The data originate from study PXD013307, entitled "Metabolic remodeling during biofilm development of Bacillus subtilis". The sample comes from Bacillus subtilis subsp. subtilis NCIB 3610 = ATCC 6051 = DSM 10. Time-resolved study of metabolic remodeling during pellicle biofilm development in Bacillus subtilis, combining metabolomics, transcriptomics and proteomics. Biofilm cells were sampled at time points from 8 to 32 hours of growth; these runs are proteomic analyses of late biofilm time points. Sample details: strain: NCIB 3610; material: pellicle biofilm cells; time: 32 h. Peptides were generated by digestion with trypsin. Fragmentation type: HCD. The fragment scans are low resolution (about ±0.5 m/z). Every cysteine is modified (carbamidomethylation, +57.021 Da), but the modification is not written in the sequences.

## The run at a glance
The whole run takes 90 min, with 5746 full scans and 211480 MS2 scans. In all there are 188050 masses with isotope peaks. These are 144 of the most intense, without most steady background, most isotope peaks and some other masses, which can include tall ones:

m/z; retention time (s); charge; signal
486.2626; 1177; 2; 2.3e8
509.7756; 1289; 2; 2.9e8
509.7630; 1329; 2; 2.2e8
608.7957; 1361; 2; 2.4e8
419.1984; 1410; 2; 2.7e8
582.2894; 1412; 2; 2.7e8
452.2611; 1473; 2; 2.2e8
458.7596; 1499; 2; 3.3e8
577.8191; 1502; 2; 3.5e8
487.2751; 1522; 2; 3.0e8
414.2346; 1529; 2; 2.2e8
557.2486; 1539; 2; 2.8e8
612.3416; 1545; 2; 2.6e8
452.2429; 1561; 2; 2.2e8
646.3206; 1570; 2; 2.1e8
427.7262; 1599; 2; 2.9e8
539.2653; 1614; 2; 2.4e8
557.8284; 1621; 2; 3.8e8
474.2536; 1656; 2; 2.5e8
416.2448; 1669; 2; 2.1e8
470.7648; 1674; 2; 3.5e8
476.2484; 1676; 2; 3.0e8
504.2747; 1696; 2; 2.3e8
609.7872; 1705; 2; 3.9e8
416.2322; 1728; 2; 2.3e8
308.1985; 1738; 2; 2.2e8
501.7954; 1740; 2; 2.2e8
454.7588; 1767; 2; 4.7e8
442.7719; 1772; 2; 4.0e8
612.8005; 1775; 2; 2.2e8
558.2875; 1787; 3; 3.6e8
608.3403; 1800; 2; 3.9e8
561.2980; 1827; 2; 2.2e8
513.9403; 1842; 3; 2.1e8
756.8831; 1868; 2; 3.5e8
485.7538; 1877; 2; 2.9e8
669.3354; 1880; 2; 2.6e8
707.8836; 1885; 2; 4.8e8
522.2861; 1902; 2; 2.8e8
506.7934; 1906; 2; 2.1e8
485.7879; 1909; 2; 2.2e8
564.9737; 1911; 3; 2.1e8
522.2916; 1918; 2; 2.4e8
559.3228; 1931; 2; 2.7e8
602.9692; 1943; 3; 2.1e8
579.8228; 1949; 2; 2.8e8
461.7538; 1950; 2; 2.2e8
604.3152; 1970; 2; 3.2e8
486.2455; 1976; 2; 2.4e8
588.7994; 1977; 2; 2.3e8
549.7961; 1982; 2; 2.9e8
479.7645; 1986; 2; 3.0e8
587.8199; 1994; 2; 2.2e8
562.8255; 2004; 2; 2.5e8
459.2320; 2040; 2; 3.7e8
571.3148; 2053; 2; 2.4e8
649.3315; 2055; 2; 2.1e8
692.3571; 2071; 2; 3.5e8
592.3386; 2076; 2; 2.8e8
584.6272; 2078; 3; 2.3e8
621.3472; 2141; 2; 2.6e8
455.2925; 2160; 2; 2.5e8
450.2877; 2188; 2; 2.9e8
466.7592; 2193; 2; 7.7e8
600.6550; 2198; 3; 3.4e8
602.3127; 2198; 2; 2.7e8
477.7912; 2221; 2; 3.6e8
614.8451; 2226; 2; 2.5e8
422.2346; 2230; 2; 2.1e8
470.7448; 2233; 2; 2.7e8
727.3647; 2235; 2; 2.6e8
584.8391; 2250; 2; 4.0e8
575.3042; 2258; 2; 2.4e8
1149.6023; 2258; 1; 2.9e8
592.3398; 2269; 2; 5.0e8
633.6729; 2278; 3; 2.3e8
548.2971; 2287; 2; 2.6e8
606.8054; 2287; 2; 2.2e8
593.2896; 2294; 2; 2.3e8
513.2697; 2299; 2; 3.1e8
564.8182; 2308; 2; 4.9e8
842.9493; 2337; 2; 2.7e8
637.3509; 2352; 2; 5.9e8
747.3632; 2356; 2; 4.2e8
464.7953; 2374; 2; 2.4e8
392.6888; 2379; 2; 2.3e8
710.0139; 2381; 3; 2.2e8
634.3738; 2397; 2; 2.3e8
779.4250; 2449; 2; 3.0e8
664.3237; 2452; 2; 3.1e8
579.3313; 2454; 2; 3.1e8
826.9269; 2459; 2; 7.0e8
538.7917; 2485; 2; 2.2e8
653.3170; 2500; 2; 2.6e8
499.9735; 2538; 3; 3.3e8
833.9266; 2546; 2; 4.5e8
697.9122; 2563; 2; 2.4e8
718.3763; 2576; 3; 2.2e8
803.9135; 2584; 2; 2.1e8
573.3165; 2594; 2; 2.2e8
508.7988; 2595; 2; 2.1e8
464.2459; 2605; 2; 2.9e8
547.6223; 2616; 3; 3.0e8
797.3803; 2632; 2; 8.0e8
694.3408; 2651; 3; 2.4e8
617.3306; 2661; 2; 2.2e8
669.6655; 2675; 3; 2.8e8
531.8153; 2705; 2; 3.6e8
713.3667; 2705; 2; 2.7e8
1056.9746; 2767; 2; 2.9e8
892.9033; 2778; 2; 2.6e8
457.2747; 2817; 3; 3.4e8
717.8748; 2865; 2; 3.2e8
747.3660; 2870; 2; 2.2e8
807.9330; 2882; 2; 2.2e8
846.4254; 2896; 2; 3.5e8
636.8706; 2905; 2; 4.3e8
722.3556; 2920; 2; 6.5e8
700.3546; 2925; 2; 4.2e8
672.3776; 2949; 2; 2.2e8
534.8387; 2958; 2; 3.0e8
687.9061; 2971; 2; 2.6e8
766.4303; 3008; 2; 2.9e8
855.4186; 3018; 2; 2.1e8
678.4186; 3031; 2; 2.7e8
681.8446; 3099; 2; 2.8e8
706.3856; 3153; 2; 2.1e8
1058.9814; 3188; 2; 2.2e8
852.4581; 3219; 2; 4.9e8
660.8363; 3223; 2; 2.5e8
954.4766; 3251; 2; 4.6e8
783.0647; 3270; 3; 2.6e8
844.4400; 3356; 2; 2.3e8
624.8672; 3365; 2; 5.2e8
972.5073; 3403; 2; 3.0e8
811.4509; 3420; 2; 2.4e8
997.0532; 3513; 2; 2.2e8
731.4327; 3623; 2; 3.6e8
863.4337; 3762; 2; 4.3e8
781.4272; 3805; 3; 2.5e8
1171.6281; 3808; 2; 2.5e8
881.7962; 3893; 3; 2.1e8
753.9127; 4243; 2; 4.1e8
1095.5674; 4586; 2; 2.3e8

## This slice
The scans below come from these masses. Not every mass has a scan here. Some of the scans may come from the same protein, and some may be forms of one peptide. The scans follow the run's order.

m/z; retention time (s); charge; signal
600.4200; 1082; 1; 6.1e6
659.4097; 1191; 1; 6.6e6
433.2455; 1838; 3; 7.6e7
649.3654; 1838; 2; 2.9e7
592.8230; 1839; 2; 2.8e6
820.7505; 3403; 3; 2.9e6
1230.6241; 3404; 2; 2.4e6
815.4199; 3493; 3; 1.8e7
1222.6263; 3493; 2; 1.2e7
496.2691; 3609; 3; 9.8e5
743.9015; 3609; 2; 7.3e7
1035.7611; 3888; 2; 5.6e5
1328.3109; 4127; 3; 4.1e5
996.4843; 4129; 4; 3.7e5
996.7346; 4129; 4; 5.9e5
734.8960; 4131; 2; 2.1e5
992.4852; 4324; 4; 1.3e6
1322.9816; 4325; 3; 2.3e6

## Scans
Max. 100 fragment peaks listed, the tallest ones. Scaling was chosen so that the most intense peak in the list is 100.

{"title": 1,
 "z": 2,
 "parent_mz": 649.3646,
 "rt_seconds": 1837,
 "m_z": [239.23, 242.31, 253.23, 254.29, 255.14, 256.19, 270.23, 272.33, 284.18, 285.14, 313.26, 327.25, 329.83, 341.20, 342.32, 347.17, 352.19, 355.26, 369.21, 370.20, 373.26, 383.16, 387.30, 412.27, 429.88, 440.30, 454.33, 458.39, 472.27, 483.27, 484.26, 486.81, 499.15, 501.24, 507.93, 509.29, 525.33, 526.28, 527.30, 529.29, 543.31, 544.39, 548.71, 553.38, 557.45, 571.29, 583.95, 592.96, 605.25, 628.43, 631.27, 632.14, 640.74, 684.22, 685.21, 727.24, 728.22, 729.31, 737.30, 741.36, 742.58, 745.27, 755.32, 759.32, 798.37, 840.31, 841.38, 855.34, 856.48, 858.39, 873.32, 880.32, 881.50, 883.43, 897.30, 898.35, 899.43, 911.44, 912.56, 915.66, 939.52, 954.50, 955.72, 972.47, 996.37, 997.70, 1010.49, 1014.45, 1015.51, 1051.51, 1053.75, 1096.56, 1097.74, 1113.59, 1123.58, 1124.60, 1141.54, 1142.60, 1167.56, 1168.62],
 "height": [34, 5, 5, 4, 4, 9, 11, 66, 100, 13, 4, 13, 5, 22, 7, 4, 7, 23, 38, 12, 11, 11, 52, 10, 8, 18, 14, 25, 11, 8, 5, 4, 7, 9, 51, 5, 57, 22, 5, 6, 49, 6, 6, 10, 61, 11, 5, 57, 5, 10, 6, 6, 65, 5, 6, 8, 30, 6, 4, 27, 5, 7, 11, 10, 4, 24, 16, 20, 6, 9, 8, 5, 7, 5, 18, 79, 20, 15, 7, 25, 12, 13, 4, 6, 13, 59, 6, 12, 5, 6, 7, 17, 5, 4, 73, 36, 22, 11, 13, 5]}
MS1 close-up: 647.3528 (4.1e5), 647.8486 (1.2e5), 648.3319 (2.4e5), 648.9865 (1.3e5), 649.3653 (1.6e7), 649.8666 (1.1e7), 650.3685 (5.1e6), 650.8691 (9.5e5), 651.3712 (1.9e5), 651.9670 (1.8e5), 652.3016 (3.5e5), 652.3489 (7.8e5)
Potential peptides:
1. IAVVGLSDRPDR [very strong]
Protein: Uncharacterized protein YneT (yneT, Q45065)
Fragment annotation: {"387.30": "y3 +PDR", "543.31": "y4 +R", "745.27": "y6 +SD", "373.26": "y6++", "858.39": "y7 +L", "429.88": "y7++", "915.66": "y8 +G", "458.39": "y8++", "1014.45": "y9 +V", "507.93": "y9++", "1113.59": "y10 +V", "557.45": "y10++", "592.96": "y11++ +A", "284.18": "b3 +IAV", "383.16": "b4 +V", "440.30": "b5 +G", "553.38": "b6 +L", "755.32": "b8 +SD", "911.44": "b9 +R", "1123.58": "b11 +PD", "1096.56": "y10-NH3", "256.19": "a3", "355.26": "a4", "412.27": "a5", "640.74": "p-H2O++", "544.39": "y4 iso1", "912.56": "b9 iso1", "1015.51": "y9 iso1", "1097.74": "y10-NH3 iso1", "1124.60": "b11 iso1"}

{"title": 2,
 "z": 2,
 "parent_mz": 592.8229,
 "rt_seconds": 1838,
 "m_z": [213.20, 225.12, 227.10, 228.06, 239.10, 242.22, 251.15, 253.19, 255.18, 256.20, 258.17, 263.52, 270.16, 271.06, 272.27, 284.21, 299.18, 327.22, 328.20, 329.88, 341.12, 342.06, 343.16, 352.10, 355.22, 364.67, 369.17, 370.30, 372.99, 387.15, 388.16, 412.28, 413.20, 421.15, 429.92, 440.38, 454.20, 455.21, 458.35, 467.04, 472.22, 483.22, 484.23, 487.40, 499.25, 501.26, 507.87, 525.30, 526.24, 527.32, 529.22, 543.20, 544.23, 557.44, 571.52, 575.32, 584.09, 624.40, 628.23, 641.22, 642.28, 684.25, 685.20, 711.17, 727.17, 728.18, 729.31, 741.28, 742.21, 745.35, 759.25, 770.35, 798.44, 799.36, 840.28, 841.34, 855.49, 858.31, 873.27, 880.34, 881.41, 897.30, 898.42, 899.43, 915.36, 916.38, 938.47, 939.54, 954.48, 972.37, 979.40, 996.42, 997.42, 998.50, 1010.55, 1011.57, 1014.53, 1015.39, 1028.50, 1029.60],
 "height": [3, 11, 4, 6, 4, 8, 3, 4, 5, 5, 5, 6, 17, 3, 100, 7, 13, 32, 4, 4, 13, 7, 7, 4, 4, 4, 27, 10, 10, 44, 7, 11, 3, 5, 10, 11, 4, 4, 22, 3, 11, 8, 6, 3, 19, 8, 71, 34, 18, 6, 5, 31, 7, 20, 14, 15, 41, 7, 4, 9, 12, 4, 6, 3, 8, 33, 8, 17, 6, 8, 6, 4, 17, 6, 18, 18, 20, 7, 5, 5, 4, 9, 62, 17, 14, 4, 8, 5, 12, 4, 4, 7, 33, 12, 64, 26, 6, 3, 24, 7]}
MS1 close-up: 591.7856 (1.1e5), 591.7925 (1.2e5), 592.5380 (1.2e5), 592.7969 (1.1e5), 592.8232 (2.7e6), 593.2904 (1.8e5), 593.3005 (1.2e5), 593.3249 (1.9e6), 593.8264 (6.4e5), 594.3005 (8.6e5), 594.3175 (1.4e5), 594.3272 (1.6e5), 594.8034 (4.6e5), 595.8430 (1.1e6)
Compared with scan 1, this peptide measures about 113.08 Da lighter. The two peak together, so the shorter may have broken off the longer in the ion source. Shared peaks include scan 1's y4, y6, y7++, y8, y8++, y9, y9++ and y10++. Moved by the same mass: that scan's b4 to 270.16 (b3 here), b5 to 327.22 (b4 here), b6 to 440.38 (b5 here), b8 to 642.28 (b7 here), b9 to 798.44 (b8 here).
Potential peptides:
1. AVVGLSDRPDR [very strong]
Protein: Uncharacterized protein YneT (yneT, Q45065)
Fragment annotation: {"387.15": "y3 +PDR", "543.20": "y4 +R", "745.35": "y6 +SD", "429.92": "y7++ +L", "915.36": "y8 +G", "458.35": "y8++", "1014.53": "y9 +V", "507.87": "y9++", "557.44": "y10++ +V", "270.16": "b3 +AVV", "327.22": "b4 +G", "440.38": "b5 +L", "527.32": "b6 +S", "642.28": "b7 +D", "798.44": "b8 +R", "1010.55": "b10 +PD", "369.17": "y3-H2O", "525.30": "y4-H2O", "898.42": "y8-NH3", "996.42": "y9-H2O", "624.40": "b7-H2O", "242.22": "a3", "299.18": "a4", "412.28": "a5", "584.09": "p-H2O++", "388.16": "y3 iso1", "544.23": "y4 iso1", "799.36": "b8 iso1", "899.43": "y8-NH3 iso1", "916.38": "y8 iso1", "1011.57": "b10 iso1", "1015.39": "y9 iso1"}

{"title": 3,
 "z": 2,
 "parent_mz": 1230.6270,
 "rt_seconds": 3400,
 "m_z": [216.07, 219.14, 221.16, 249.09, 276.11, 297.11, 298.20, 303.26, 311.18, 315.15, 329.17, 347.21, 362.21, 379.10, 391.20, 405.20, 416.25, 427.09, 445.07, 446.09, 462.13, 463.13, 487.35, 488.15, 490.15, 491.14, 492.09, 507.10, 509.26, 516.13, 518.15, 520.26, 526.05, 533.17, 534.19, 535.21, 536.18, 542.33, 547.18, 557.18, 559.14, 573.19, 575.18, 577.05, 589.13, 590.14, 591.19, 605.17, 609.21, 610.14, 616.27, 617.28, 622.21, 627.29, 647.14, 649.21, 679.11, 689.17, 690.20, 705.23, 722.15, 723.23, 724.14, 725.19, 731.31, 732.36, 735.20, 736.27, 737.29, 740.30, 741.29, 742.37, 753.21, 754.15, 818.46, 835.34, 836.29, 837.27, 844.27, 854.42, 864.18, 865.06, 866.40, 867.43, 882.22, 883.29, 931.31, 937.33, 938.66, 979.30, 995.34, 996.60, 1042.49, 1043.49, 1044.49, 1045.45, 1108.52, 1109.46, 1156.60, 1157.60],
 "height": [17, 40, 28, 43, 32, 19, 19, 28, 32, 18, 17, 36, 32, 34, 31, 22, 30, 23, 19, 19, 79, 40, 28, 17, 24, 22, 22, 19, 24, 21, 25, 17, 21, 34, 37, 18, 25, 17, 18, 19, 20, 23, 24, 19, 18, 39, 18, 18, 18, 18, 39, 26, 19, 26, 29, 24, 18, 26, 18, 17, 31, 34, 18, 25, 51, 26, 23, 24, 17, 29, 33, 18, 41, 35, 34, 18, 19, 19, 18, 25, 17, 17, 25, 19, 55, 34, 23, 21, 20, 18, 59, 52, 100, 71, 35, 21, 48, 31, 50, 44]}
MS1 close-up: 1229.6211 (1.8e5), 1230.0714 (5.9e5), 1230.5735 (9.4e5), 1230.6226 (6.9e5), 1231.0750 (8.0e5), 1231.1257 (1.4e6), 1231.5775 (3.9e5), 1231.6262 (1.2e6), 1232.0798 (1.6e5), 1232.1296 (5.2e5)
Potential peptides:
1. AM(ox)QDAGYEIIPVNPTIDEALGVK [very strong]
Protein: Uncharacterized protein YneT (yneT, Q45065)
Fragment annotation: {"303.26": "y3 +GVK", "416.25": "y4 +L", "487.35": "y5 +A", "616.27": "y6 +E", "731.31": "y7 +D", "844.27": "y8 +I", "1042.49": "y10 +PT", "1156.60": "y11 +N", "219.14": "b2 +AM(ox)", "347.21": "b3 +Q", "462.13": "b4 +D", "533.17": "b5 +A", "590.14": "b6 +G", "753.21": "b7 +Y", "882.22": "b8 +E", "995.34": "b9 +I", "1108.52": "b10 +I", "445.07": "b4-NH3", "516.13": "b5-NH3", "573.19": "b6-NH3", "735.20": "b7-H2O", "736.27": "b7-NH3", "864.18": "b8-H2O", "725.19": "a7", "591.19": "b6 iso1", "732.36": "y7 iso1", "883.29": "b8 iso1", "1043.49": "y10 iso1", "1109.46": "b10 iso1", "1157.60": "y11 iso1"}

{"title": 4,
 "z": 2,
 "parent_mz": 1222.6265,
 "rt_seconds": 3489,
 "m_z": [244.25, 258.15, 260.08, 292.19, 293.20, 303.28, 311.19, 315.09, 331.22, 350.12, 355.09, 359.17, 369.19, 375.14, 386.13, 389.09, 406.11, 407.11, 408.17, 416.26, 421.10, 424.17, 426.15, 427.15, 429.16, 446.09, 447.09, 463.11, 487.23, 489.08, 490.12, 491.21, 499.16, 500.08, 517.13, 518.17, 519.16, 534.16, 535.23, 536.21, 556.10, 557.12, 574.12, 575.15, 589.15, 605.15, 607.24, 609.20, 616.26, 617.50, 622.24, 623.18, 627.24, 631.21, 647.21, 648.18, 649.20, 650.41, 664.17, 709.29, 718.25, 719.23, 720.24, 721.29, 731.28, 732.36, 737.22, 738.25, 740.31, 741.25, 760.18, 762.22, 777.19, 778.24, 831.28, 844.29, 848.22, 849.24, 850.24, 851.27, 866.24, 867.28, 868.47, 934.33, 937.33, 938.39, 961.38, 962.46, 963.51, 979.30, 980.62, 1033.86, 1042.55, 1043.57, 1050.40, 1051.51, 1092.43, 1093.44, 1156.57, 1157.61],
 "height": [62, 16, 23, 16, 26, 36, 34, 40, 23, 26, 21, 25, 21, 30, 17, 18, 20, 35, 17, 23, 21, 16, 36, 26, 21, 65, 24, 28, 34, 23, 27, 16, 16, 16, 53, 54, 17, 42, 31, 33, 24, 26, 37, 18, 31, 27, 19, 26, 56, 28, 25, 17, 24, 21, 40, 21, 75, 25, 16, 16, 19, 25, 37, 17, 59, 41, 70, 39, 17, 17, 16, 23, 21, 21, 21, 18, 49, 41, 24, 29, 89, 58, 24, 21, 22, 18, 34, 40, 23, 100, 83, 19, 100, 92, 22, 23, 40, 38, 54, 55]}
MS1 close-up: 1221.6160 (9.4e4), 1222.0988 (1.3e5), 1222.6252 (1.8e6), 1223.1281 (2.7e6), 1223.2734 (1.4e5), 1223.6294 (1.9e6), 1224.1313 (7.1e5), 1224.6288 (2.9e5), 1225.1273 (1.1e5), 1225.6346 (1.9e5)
Relative to scan 3, the neutral mass is about 16.00 Da lighter. The peaks in common include that scan's y4, y5, y6, y7, y8, y10 and y11. Shifted by that mass: scan 3's b3 to 331.22, b4 to 446.09, b5 to 517.13, b6 to 574.12, b7 to 737.22.
Potential peptides:
1. AMQDAGYEIIPVNPTIDEALGVK [very strong]
Protein: Uncharacterized protein YneT (yneT, Q45065)
Fragment annotation: {"416.26": "y4", "487.23": "y5 +A", "616.26": "y6 +E", "731.28": "y7 +D", "844.29": "y8 +I", "1042.55": "y10 +PT", "1156.57": "y11 +N", "331.22": "b3 +AMQ", "446.09": "b4 +D", "517.13": "b5 +A", "574.12": "b6 +G", "737.22": "b7 +Y", "866.24": "b8 +E", "979.30": "b9 +I", "1092.43": "b10 +I", "429.16": "b4-NH3", "499.16": "b5-H2O", "556.10": "b6-H2O", "557.12": "b6-NH3", "719.23": "b7-H2O", "720.24": "b7-NH3", "848.22": "b8-H2O", "961.38": "b9-H2O", "489.08": "a5", "709.29": "a7", "447.09": "b4 iso1", "575.15": "b6 iso1", "721.29": "b7-NH3 iso1", "738.25": "b7 iso1", "867.28": "b8 iso1"}

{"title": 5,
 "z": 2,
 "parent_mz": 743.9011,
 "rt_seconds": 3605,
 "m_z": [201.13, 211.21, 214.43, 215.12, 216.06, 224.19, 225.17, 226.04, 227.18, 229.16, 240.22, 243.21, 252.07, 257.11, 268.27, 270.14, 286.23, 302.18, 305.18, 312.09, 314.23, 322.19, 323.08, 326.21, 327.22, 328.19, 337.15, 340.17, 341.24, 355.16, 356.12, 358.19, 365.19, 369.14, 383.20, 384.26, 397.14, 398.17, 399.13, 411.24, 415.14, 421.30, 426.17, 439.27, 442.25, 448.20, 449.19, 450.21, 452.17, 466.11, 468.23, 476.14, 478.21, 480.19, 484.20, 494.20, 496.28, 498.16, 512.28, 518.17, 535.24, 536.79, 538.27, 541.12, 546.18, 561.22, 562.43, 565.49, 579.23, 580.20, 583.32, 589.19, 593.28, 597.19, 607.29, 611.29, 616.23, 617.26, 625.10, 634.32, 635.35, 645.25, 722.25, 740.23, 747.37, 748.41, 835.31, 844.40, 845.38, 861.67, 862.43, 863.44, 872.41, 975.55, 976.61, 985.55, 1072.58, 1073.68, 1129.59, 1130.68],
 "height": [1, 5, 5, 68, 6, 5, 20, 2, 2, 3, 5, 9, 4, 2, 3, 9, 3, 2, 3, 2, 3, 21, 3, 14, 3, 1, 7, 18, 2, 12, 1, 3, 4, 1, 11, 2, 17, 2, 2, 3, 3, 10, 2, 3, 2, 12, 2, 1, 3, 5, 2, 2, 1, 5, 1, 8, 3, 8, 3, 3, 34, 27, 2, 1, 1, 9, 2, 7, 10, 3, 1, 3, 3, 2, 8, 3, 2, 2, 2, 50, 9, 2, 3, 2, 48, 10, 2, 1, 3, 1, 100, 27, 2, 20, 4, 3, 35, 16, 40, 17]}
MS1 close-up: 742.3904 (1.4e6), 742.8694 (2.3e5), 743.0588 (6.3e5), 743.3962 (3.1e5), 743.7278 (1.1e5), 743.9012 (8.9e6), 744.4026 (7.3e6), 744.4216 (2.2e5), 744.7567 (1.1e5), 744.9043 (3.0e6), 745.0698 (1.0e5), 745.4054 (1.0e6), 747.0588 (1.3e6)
Potential peptides:
1. EIDGPIDIVNVFR [very strong]
Protein: Uncharacterized protein YneT (yneT, Q45065)
Fragment annotation: {"322.19": "y2 +FR", "421.30": "y3 +V", "535.24": "y4 +N", "634.32": "y5 +V", "747.37": "y6 +I", "862.43": "y7 +D", "975.55": "y8 +I", "1072.58": "y9 +P", "536.79": "y9++", "1129.59": "y10 +G", "243.21": "b2 +EI", "358.19": "b3 +D", "415.14": "b4 +G", "512.28": "b5 +P", "305.18": "y2-NH3", "518.17": "y4-NH3", "845.38": "y7-NH3", "225.17": "b2-H2O", "340.17": "b3-H2O", "397.14": "b4-H2O", "494.20": "b5-H2O", "607.29": "b6-H2O", "722.25": "b7-H2O", "215.12": "a2", "635.35": "y5 iso1", "748.41": "y6 iso1", "863.44": "y7 iso1", "976.61": "y8 iso1", "1073.68": "y9 iso1", "1130.68": "y10 iso1"}

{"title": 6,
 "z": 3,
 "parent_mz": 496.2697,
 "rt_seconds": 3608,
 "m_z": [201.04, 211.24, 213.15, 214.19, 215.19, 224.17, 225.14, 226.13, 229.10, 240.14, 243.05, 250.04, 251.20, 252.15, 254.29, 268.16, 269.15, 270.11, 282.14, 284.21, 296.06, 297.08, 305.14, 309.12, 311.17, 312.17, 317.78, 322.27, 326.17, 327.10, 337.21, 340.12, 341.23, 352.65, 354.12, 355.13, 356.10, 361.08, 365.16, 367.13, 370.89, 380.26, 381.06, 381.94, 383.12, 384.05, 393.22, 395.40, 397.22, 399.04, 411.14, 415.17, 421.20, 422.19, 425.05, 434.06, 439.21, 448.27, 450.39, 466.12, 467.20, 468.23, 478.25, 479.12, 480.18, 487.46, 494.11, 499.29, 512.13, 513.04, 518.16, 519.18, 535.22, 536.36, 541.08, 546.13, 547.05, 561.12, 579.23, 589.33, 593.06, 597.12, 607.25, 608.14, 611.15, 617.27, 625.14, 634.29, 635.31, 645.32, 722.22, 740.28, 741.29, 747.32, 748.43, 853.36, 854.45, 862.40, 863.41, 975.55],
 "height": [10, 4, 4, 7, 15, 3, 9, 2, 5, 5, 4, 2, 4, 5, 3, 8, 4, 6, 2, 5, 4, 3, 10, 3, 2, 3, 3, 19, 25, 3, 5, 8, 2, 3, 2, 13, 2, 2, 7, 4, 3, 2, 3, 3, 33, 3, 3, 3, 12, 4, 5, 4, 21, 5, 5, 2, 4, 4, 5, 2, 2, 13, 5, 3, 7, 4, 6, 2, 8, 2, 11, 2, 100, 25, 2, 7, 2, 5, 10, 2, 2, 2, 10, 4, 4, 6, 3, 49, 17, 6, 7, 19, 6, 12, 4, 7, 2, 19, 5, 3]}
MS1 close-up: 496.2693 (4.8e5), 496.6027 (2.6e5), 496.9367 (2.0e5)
The same neutral mass as scan 5, in a different charge state and at about the same time. Recurring here: that scan's b5, y2, y3, y4, y5, y6, y7 and y8.
Potential peptides:
1. EIDGPIDIVNVFR [very strong]
Protein: Uncharacterized protein YneT (yneT, Q45065)
Fragment annotation: {"322.27": "y2 +FR", "421.20": "y3 +V", "535.22": "y4 +N", "268.16": "y4++", "634.29": "y5 +V", "747.32": "y6 +I", "862.40": "y7 +D", "975.55": "y8 +I", "243.05": "b2 +EI", "415.17": "b4 +DG", "512.13": "b5 +P", "740.28": "b7 +ID", "853.36": "b8 +I", "305.14": "y2-NH3", "518.16": "y4-NH3", "225.14": "b2-H2O", "340.12": "b3-H2O", "494.11": "b5-H2O", "607.25": "b6-H2O", "422.19": "y3 iso1", "513.04": "b5 iso1", "519.18": "y4-NH3 iso1", "536.36": "y4 iso1", "608.14": "b6-H2O iso1", "635.31": "y5 iso1", "741.29": "b7 iso1", "748.43": "y6 iso1", "854.45": "b8 iso1", "863.41": "y7 iso1"}

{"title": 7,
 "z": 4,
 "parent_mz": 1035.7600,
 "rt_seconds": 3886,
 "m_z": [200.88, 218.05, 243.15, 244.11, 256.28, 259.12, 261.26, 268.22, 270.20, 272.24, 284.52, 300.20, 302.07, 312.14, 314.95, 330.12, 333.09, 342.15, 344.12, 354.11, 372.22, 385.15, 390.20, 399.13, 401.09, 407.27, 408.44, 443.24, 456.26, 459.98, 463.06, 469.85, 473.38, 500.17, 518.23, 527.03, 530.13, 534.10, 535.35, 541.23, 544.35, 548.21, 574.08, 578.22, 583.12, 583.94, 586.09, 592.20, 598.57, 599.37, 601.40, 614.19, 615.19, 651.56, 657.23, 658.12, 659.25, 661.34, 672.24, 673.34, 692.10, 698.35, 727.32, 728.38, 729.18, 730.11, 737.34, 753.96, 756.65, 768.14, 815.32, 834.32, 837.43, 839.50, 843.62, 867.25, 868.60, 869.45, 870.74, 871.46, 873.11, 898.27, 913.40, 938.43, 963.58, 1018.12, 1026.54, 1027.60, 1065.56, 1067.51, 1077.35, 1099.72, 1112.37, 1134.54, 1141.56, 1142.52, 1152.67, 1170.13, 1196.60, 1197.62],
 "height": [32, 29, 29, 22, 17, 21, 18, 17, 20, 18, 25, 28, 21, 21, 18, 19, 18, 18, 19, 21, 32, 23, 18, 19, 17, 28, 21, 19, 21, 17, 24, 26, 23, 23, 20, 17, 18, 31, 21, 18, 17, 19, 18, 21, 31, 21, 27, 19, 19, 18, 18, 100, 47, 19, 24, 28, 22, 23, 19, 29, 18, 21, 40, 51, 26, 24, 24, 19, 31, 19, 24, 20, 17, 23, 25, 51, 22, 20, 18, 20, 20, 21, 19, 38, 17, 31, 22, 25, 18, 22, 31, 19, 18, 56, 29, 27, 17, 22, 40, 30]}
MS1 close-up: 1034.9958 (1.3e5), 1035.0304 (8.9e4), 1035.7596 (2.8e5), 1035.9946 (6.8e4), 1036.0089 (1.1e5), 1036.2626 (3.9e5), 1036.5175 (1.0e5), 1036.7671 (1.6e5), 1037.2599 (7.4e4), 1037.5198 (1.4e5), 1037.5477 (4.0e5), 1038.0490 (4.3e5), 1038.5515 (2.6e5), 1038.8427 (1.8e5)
Potential peptides:
1. RSEQLPGVAEEFLETDAPVFWAQQGLVNEEAYQM(ox)LK with an M+1 precursor [strong]
2. RSEQLPGVAEEFLETDAPVFWAQQGLVN(deam)EEAYQM(ox)LK [very weak]
Either deamidation, or the instrument picked a heavier isotope.
Protein: Uncharacterized protein YneT (yneT, Q45065)
Fragment annotation (top candidate): {"407.27": "y3 +M(ox)LK", "535.35": "y4 +Q", "698.35": "y5 +Y", "898.27": "y7 +EA", "1027.60": "y8 +E", "1141.56": "y9 +N", "1134.54": "y19++", "614.19": "b5", "867.25": "b8 +PGV", "938.43": "b9 +A", "469.85": "b9++", "1067.51": "b10 +E", "534.10": "b10++", "1196.60": "b11 +E", "615.19": "b5 iso1", "1142.52": "y9 iso1", "1197.62": "b11 iso1"}

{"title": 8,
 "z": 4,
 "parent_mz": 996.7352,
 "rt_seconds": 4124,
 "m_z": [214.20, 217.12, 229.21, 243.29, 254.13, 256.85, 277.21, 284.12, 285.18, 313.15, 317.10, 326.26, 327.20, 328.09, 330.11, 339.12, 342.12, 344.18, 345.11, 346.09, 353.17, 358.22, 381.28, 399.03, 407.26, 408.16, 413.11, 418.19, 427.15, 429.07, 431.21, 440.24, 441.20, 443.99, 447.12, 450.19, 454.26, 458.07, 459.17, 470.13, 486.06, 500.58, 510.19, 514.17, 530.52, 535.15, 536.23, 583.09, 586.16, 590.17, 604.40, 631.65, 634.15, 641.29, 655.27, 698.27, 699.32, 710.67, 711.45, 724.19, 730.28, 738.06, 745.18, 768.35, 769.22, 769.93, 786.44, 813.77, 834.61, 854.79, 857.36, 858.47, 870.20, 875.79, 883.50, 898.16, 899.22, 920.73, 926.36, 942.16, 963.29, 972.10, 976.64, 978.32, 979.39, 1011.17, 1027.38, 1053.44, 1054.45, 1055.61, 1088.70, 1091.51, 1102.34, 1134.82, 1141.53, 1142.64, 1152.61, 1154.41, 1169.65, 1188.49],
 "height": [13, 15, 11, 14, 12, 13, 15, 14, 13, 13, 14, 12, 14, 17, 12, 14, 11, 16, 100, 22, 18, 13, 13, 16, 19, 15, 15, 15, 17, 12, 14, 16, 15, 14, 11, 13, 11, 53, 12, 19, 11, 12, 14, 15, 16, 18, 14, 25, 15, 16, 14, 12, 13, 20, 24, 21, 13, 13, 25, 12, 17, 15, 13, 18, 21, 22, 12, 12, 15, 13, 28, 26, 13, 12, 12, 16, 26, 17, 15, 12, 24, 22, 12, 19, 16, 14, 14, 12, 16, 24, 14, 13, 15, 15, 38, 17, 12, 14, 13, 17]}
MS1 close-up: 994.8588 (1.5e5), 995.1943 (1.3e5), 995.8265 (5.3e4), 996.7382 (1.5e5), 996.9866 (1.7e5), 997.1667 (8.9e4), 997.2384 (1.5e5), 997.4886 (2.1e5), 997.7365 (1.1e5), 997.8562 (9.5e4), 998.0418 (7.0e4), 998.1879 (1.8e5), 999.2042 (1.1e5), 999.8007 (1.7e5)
Potential peptides:
1. SEQLPGVAEEFLETDAPVFWAQQGLVNEEAYQM(ox)LK with an M+1 precursor [strong]
Protein: Uncharacterized protein YneT (yneT, Q45065)
Fragment annotation: {"407.26": "y3 +M(ox)LK", "535.15": "y4 +Q", "698.27": "y5 +Y", "769.22": "y6 +A", "1027.38": "y8 +EE", "1141.53": "y9 +N", "1169.65": "y20++", "217.12": "b2 +SE", "345.11": "b3 +Q", "458.07": "b4 +L", "711.45": "b7 +PGV", "317.10": "a3", "459.17": "b4 iso1", "1142.64": "y9 iso1"}

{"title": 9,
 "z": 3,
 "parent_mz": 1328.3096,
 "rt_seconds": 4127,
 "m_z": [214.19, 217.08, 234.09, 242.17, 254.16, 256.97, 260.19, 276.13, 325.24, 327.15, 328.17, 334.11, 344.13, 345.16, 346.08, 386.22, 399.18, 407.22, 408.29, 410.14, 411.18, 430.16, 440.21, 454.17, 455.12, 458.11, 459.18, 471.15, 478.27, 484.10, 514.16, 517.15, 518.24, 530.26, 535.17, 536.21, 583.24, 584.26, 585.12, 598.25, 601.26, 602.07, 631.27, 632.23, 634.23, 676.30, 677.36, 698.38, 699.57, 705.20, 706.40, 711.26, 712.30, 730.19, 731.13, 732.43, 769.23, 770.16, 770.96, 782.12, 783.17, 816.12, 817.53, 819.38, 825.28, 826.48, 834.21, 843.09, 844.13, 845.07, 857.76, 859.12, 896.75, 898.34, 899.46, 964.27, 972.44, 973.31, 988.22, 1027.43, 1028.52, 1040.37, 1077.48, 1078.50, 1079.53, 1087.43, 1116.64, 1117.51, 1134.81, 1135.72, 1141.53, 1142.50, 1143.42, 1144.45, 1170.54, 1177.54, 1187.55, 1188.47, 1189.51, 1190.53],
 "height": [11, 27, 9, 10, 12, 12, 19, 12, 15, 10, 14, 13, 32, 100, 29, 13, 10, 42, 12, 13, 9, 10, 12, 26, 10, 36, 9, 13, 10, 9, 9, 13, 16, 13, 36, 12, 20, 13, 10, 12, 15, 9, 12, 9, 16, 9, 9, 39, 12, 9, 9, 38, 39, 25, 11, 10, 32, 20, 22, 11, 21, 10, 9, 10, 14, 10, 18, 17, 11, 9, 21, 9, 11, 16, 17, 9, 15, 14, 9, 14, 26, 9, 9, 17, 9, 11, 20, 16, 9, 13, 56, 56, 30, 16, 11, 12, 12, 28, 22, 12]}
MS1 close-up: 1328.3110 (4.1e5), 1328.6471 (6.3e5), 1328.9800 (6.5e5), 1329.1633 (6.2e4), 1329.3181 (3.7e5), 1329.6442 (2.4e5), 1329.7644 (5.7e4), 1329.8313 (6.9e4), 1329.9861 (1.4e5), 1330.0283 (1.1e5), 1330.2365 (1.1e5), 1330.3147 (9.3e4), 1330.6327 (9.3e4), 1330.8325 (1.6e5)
Potential peptides:
1. SEQLPGVAEEFLETDAPVFWAQQGLVNEEAYQM(ox)LK [very strong]
Protein: Uncharacterized protein YneT (yneT, Q45065)
Fragment annotation: {"260.19": "y2 +LK", "407.22": "y3 +M(ox)", "535.17": "y4 +Q", "698.38": "y5 +Y", "769.23": "y6 +A", "898.34": "y7 +E", "1027.43": "y8 +E", "1141.53": "y9 +N", "217.08": "b2 +SE", "345.16": "b3 +Q", "458.11": "b4 +L", "711.26": "b7 +PGV", "1187.55": "b11", "242.17": "y2-H2O", "518.24": "y4-NH3", "327.15": "b3-H2O", "440.21": "b4-H2O", "1170.54": "b11-NH3", "408.29": "y3 iso1", "459.18": "b4 iso1", "536.21": "y4 iso1", "699.57": "y5 iso1", "770.16": "y6 iso1"}

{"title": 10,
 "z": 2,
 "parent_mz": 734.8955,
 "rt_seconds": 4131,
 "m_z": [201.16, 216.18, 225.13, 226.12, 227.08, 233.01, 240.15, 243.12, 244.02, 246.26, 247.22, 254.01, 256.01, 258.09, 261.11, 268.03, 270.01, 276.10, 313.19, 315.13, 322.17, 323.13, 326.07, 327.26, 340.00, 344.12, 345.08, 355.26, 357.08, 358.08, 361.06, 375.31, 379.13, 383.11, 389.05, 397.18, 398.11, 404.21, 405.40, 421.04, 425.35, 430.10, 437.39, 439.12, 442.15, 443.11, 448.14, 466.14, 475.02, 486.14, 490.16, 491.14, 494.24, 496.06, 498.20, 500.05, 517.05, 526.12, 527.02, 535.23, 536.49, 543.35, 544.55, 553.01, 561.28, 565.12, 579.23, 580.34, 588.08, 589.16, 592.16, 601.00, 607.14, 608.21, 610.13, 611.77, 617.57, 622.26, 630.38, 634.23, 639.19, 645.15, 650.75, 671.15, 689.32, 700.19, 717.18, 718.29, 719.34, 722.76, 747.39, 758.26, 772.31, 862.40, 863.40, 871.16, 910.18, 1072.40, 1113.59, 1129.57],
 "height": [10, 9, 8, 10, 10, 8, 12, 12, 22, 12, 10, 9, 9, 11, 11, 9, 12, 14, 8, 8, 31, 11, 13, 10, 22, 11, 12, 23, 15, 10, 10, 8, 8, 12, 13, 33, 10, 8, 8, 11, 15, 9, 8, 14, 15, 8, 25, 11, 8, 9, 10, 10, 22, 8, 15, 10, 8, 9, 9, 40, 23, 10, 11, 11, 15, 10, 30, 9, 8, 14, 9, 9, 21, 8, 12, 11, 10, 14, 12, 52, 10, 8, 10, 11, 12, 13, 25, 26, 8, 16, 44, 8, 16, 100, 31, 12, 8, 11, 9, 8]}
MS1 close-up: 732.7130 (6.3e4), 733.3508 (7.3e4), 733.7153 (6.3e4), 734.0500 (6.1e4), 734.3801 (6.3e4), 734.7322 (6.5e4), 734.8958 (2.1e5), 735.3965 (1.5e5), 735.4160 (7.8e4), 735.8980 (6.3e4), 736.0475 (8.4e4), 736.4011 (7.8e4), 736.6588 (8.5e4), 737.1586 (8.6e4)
Compared with scan 6, the neutral mass is about 18.01 Da lighter. Recurring here: that scan's b2, y2, y3, y4, y5, y6 and y7. Shifted by that mass: scan 6's b4 to 397.18, b5 to 494.24.
Potential peptides:
1. EID(-h2o)GPIDIVNVFR [moderate]
2. E(-h2o)IDGPIDIVNVFR [very weak]
These differ only in where the modification sits.
Protein: Uncharacterized protein YneT (yneT, Q45065)
Fragment annotation (top candidate): {"322.17": "y2 +FR", "421.04": "y3 +V", "535.23": "y4 +N", "634.23": "y5 +V", "747.39": "y6 +I", "862.40": "y7 +D", "1072.40": "y9 +PI", "243.12": "b2 +EI", "340.00": "b3 +D(-h2o)", "397.18": "b4 +G", "494.24": "b5 +P", "607.14": "b6 +I", "225.13": "b2-H2O", "379.13": "b4-H2O", "589.16": "b6-H2O", "466.14": "a5", "398.11": "b4 iso1", "608.21": "b6 iso1", "863.40": "y7 iso1"}

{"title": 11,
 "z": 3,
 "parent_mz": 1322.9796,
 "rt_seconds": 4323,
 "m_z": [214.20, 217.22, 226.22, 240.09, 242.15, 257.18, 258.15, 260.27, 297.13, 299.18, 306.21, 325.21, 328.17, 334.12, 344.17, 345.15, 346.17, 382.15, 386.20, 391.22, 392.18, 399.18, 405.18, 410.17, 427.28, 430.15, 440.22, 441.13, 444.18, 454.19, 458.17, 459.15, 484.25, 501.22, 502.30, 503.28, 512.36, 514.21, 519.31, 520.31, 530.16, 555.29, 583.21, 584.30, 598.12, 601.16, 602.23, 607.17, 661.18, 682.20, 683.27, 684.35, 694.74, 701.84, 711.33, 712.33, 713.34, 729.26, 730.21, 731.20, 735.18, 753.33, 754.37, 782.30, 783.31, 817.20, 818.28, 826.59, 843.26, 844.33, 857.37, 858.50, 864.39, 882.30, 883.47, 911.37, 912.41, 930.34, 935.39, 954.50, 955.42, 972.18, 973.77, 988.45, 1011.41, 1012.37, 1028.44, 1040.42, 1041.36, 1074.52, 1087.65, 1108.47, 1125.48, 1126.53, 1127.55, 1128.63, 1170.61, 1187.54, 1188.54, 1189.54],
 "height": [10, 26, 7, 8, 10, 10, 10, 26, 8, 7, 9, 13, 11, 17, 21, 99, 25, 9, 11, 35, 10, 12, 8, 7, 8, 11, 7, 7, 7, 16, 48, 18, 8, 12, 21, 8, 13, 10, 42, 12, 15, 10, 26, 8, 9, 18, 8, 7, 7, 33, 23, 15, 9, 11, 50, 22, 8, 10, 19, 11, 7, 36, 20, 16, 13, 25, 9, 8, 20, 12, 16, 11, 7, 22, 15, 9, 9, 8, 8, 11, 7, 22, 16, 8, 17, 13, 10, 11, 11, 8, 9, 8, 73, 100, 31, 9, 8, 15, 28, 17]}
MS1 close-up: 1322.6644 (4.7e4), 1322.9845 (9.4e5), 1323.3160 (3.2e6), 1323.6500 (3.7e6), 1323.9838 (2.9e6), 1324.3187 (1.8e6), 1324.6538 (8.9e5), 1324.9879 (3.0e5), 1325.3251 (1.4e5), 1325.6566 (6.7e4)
Compared with scan 9, the neutral mass is about 15.99 Da lighter. The peaks in common include that scan's b3, b4, b7 and b11. Moved by the same mass: that scan's y3 to 391.22, y4 to 519.31, y5 to 682.20, y6 to 753.33, y7 to 882.30.
Potential peptides:
1. SEQLPGVAEEFLETDAPVFWAQQGLVNEEAYQMLK [very strong]
Protein: Uncharacterized protein YneT (yneT, Q45065)
Fragment annotation: {"391.22": "y3 +MLK", "519.31": "y4 +Q", "682.20": "y5 +Y", "753.33": "y6 +A", "882.30": "y7 +E", "1011.41": "y8 +E", "1125.48": "y9 +N", "1028.44": "y17++", "1126.53": "y19++ +PV", "345.15": "b3 +SEQ", "458.17": "b4 +L", "555.29": "b5 +P", "711.33": "b7 +GV", "782.30": "b8 +A", "911.37": "b9 +E", "1040.42": "b10 +E", "1187.54": "b11 +F", "242.15": "y2-H2O", "501.22": "y4-H2O", "864.39": "y7-H2O", "1108.47": "y9-NH3", "440.22": "b4-H2O", "430.15": "a4", "260.27": "y2 or y4++", "392.18": "y3 iso1", "459.15": "b4 iso1", "520.31": "y4 iso1", "712.33": "b7 iso1", "754.37": "y6 iso1", "883.47": "y7 iso1", "1012.37": "y8 iso1"}

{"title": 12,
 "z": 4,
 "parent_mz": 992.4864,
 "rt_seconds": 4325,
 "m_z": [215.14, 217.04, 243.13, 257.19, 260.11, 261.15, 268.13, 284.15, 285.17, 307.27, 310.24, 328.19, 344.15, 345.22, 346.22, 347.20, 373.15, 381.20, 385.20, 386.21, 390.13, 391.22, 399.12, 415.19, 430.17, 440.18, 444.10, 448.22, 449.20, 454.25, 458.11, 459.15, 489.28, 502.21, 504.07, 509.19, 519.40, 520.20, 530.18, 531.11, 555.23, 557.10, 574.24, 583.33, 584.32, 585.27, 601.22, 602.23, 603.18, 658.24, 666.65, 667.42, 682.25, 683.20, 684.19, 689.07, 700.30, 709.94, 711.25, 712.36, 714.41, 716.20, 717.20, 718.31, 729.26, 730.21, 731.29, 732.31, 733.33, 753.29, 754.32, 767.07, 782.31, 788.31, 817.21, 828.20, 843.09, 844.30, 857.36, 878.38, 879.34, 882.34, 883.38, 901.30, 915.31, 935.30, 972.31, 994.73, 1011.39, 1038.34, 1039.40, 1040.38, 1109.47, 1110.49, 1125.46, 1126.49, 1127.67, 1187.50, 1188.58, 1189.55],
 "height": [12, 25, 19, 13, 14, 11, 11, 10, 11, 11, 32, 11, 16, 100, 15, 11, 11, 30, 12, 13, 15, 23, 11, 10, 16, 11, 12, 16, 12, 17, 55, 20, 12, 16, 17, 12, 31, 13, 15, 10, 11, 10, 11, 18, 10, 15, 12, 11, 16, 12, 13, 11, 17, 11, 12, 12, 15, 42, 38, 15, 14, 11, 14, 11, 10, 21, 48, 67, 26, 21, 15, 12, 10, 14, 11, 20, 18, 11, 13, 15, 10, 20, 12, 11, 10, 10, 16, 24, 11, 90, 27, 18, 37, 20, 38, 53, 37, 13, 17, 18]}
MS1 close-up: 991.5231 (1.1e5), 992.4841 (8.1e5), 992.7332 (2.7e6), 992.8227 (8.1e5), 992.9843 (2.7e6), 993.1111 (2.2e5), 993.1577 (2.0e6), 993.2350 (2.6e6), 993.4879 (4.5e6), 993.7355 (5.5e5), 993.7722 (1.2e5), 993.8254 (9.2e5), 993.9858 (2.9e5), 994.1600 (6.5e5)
The same neutral mass as scan 11, at another charge and at about the same time. Shared peaks include scan 11's y3, y4, y5, y6, y7, y8, y9 and y19++.
Potential peptides:
1. SEQLPGVAEEFLETDAPVFWAQQGLVNEEAYQMLK [very strong]
Protein: Uncharacterized protein YneT (yneT, Q45065)
Fragment annotation: {"260.11": "y2 +LK", "391.22": "y3 +M", "519.40": "y4 +Q", "682.25": "y5 +Y", "753.29": "y6 +A", "882.34": "y7 +E", "1011.39": "y8 +E", "1125.46": "y9 +N", "1126.49": "y19++", "217.04": "b2 +SE", "345.22": "b3 +Q", "458.11": "b4 +L", "555.23": "b5 +P", "711.25": "b7 +GV", "782.31": "b8 +A", "1187.50": "b11 +EEF", "243.13": "y2-NH3", "373.15": "y3-H2O", "502.21": "y4-NH3", "440.18": "b4-H2O", "430.17": "a4", "459.15": "b4 iso1", "520.20": "y4 iso1", "712.36": "b7 iso1", "883.38": "y7 iso1"}

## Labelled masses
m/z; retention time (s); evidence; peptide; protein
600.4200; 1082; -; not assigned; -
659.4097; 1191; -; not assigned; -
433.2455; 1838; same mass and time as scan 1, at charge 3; IAVVGLSDRPDR; yneT
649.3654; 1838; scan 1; IAVVGLSDRPDR; yneT
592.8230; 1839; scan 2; AVVGLSDRPDR; yneT
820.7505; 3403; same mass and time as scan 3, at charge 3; AM(ox)QDAGYEIIPVNPTIDEALGVK; yneT
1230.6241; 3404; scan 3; AM(ox)QDAGYEIIPVNPTIDEALGVK; yneT
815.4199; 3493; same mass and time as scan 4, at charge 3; AMQDAGYEIIPVNPTIDEALGVK; yneT
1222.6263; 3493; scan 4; AMQDAGYEIIPVNPTIDEALGVK; yneT
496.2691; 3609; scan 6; EIDGPIDIVNVFR; yneT
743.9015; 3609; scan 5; EIDGPIDIVNVFR; yneT
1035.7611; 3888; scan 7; RSEQLPGVAEEFLETDAPVFWAQQGLVNEEAYQM(ox)LK with an M+1 precursor; yneT
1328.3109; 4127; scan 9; SEQLPGVAEEFLETDAPVFWAQQGLVNEEAYQM(ox)LK; yneT
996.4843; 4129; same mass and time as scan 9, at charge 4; SEQLPGVAEEFLETDAPVFWAQQGLVNEEAYQM(ox)LK; yneT
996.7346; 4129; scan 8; SEQLPGVAEEFLETDAPVFWAQQGLVNEEAYQM(ox)LK with an M+1 precursor; yneT
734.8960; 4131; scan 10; EID(-h2o)GPIDIVNVFR (site uncertain); yneT
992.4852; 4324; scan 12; SEQLPGVAEEFLETDAPVFWAQQGLVNEEAYQMLK; yneT
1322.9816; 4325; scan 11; SEQLPGVAEEFLETDAPVFWAQQGLVNEEAYQMLK; yneT

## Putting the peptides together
- Scans 1, 2, 3, 4, 5, 6, 7, 8, 9, 10, 11 and 12: 6 peptides of Uncharacterized protein YneT (yneT, Q45065). These scans cover residues 19-30, 38-60 and 67-115 of its 135 residues.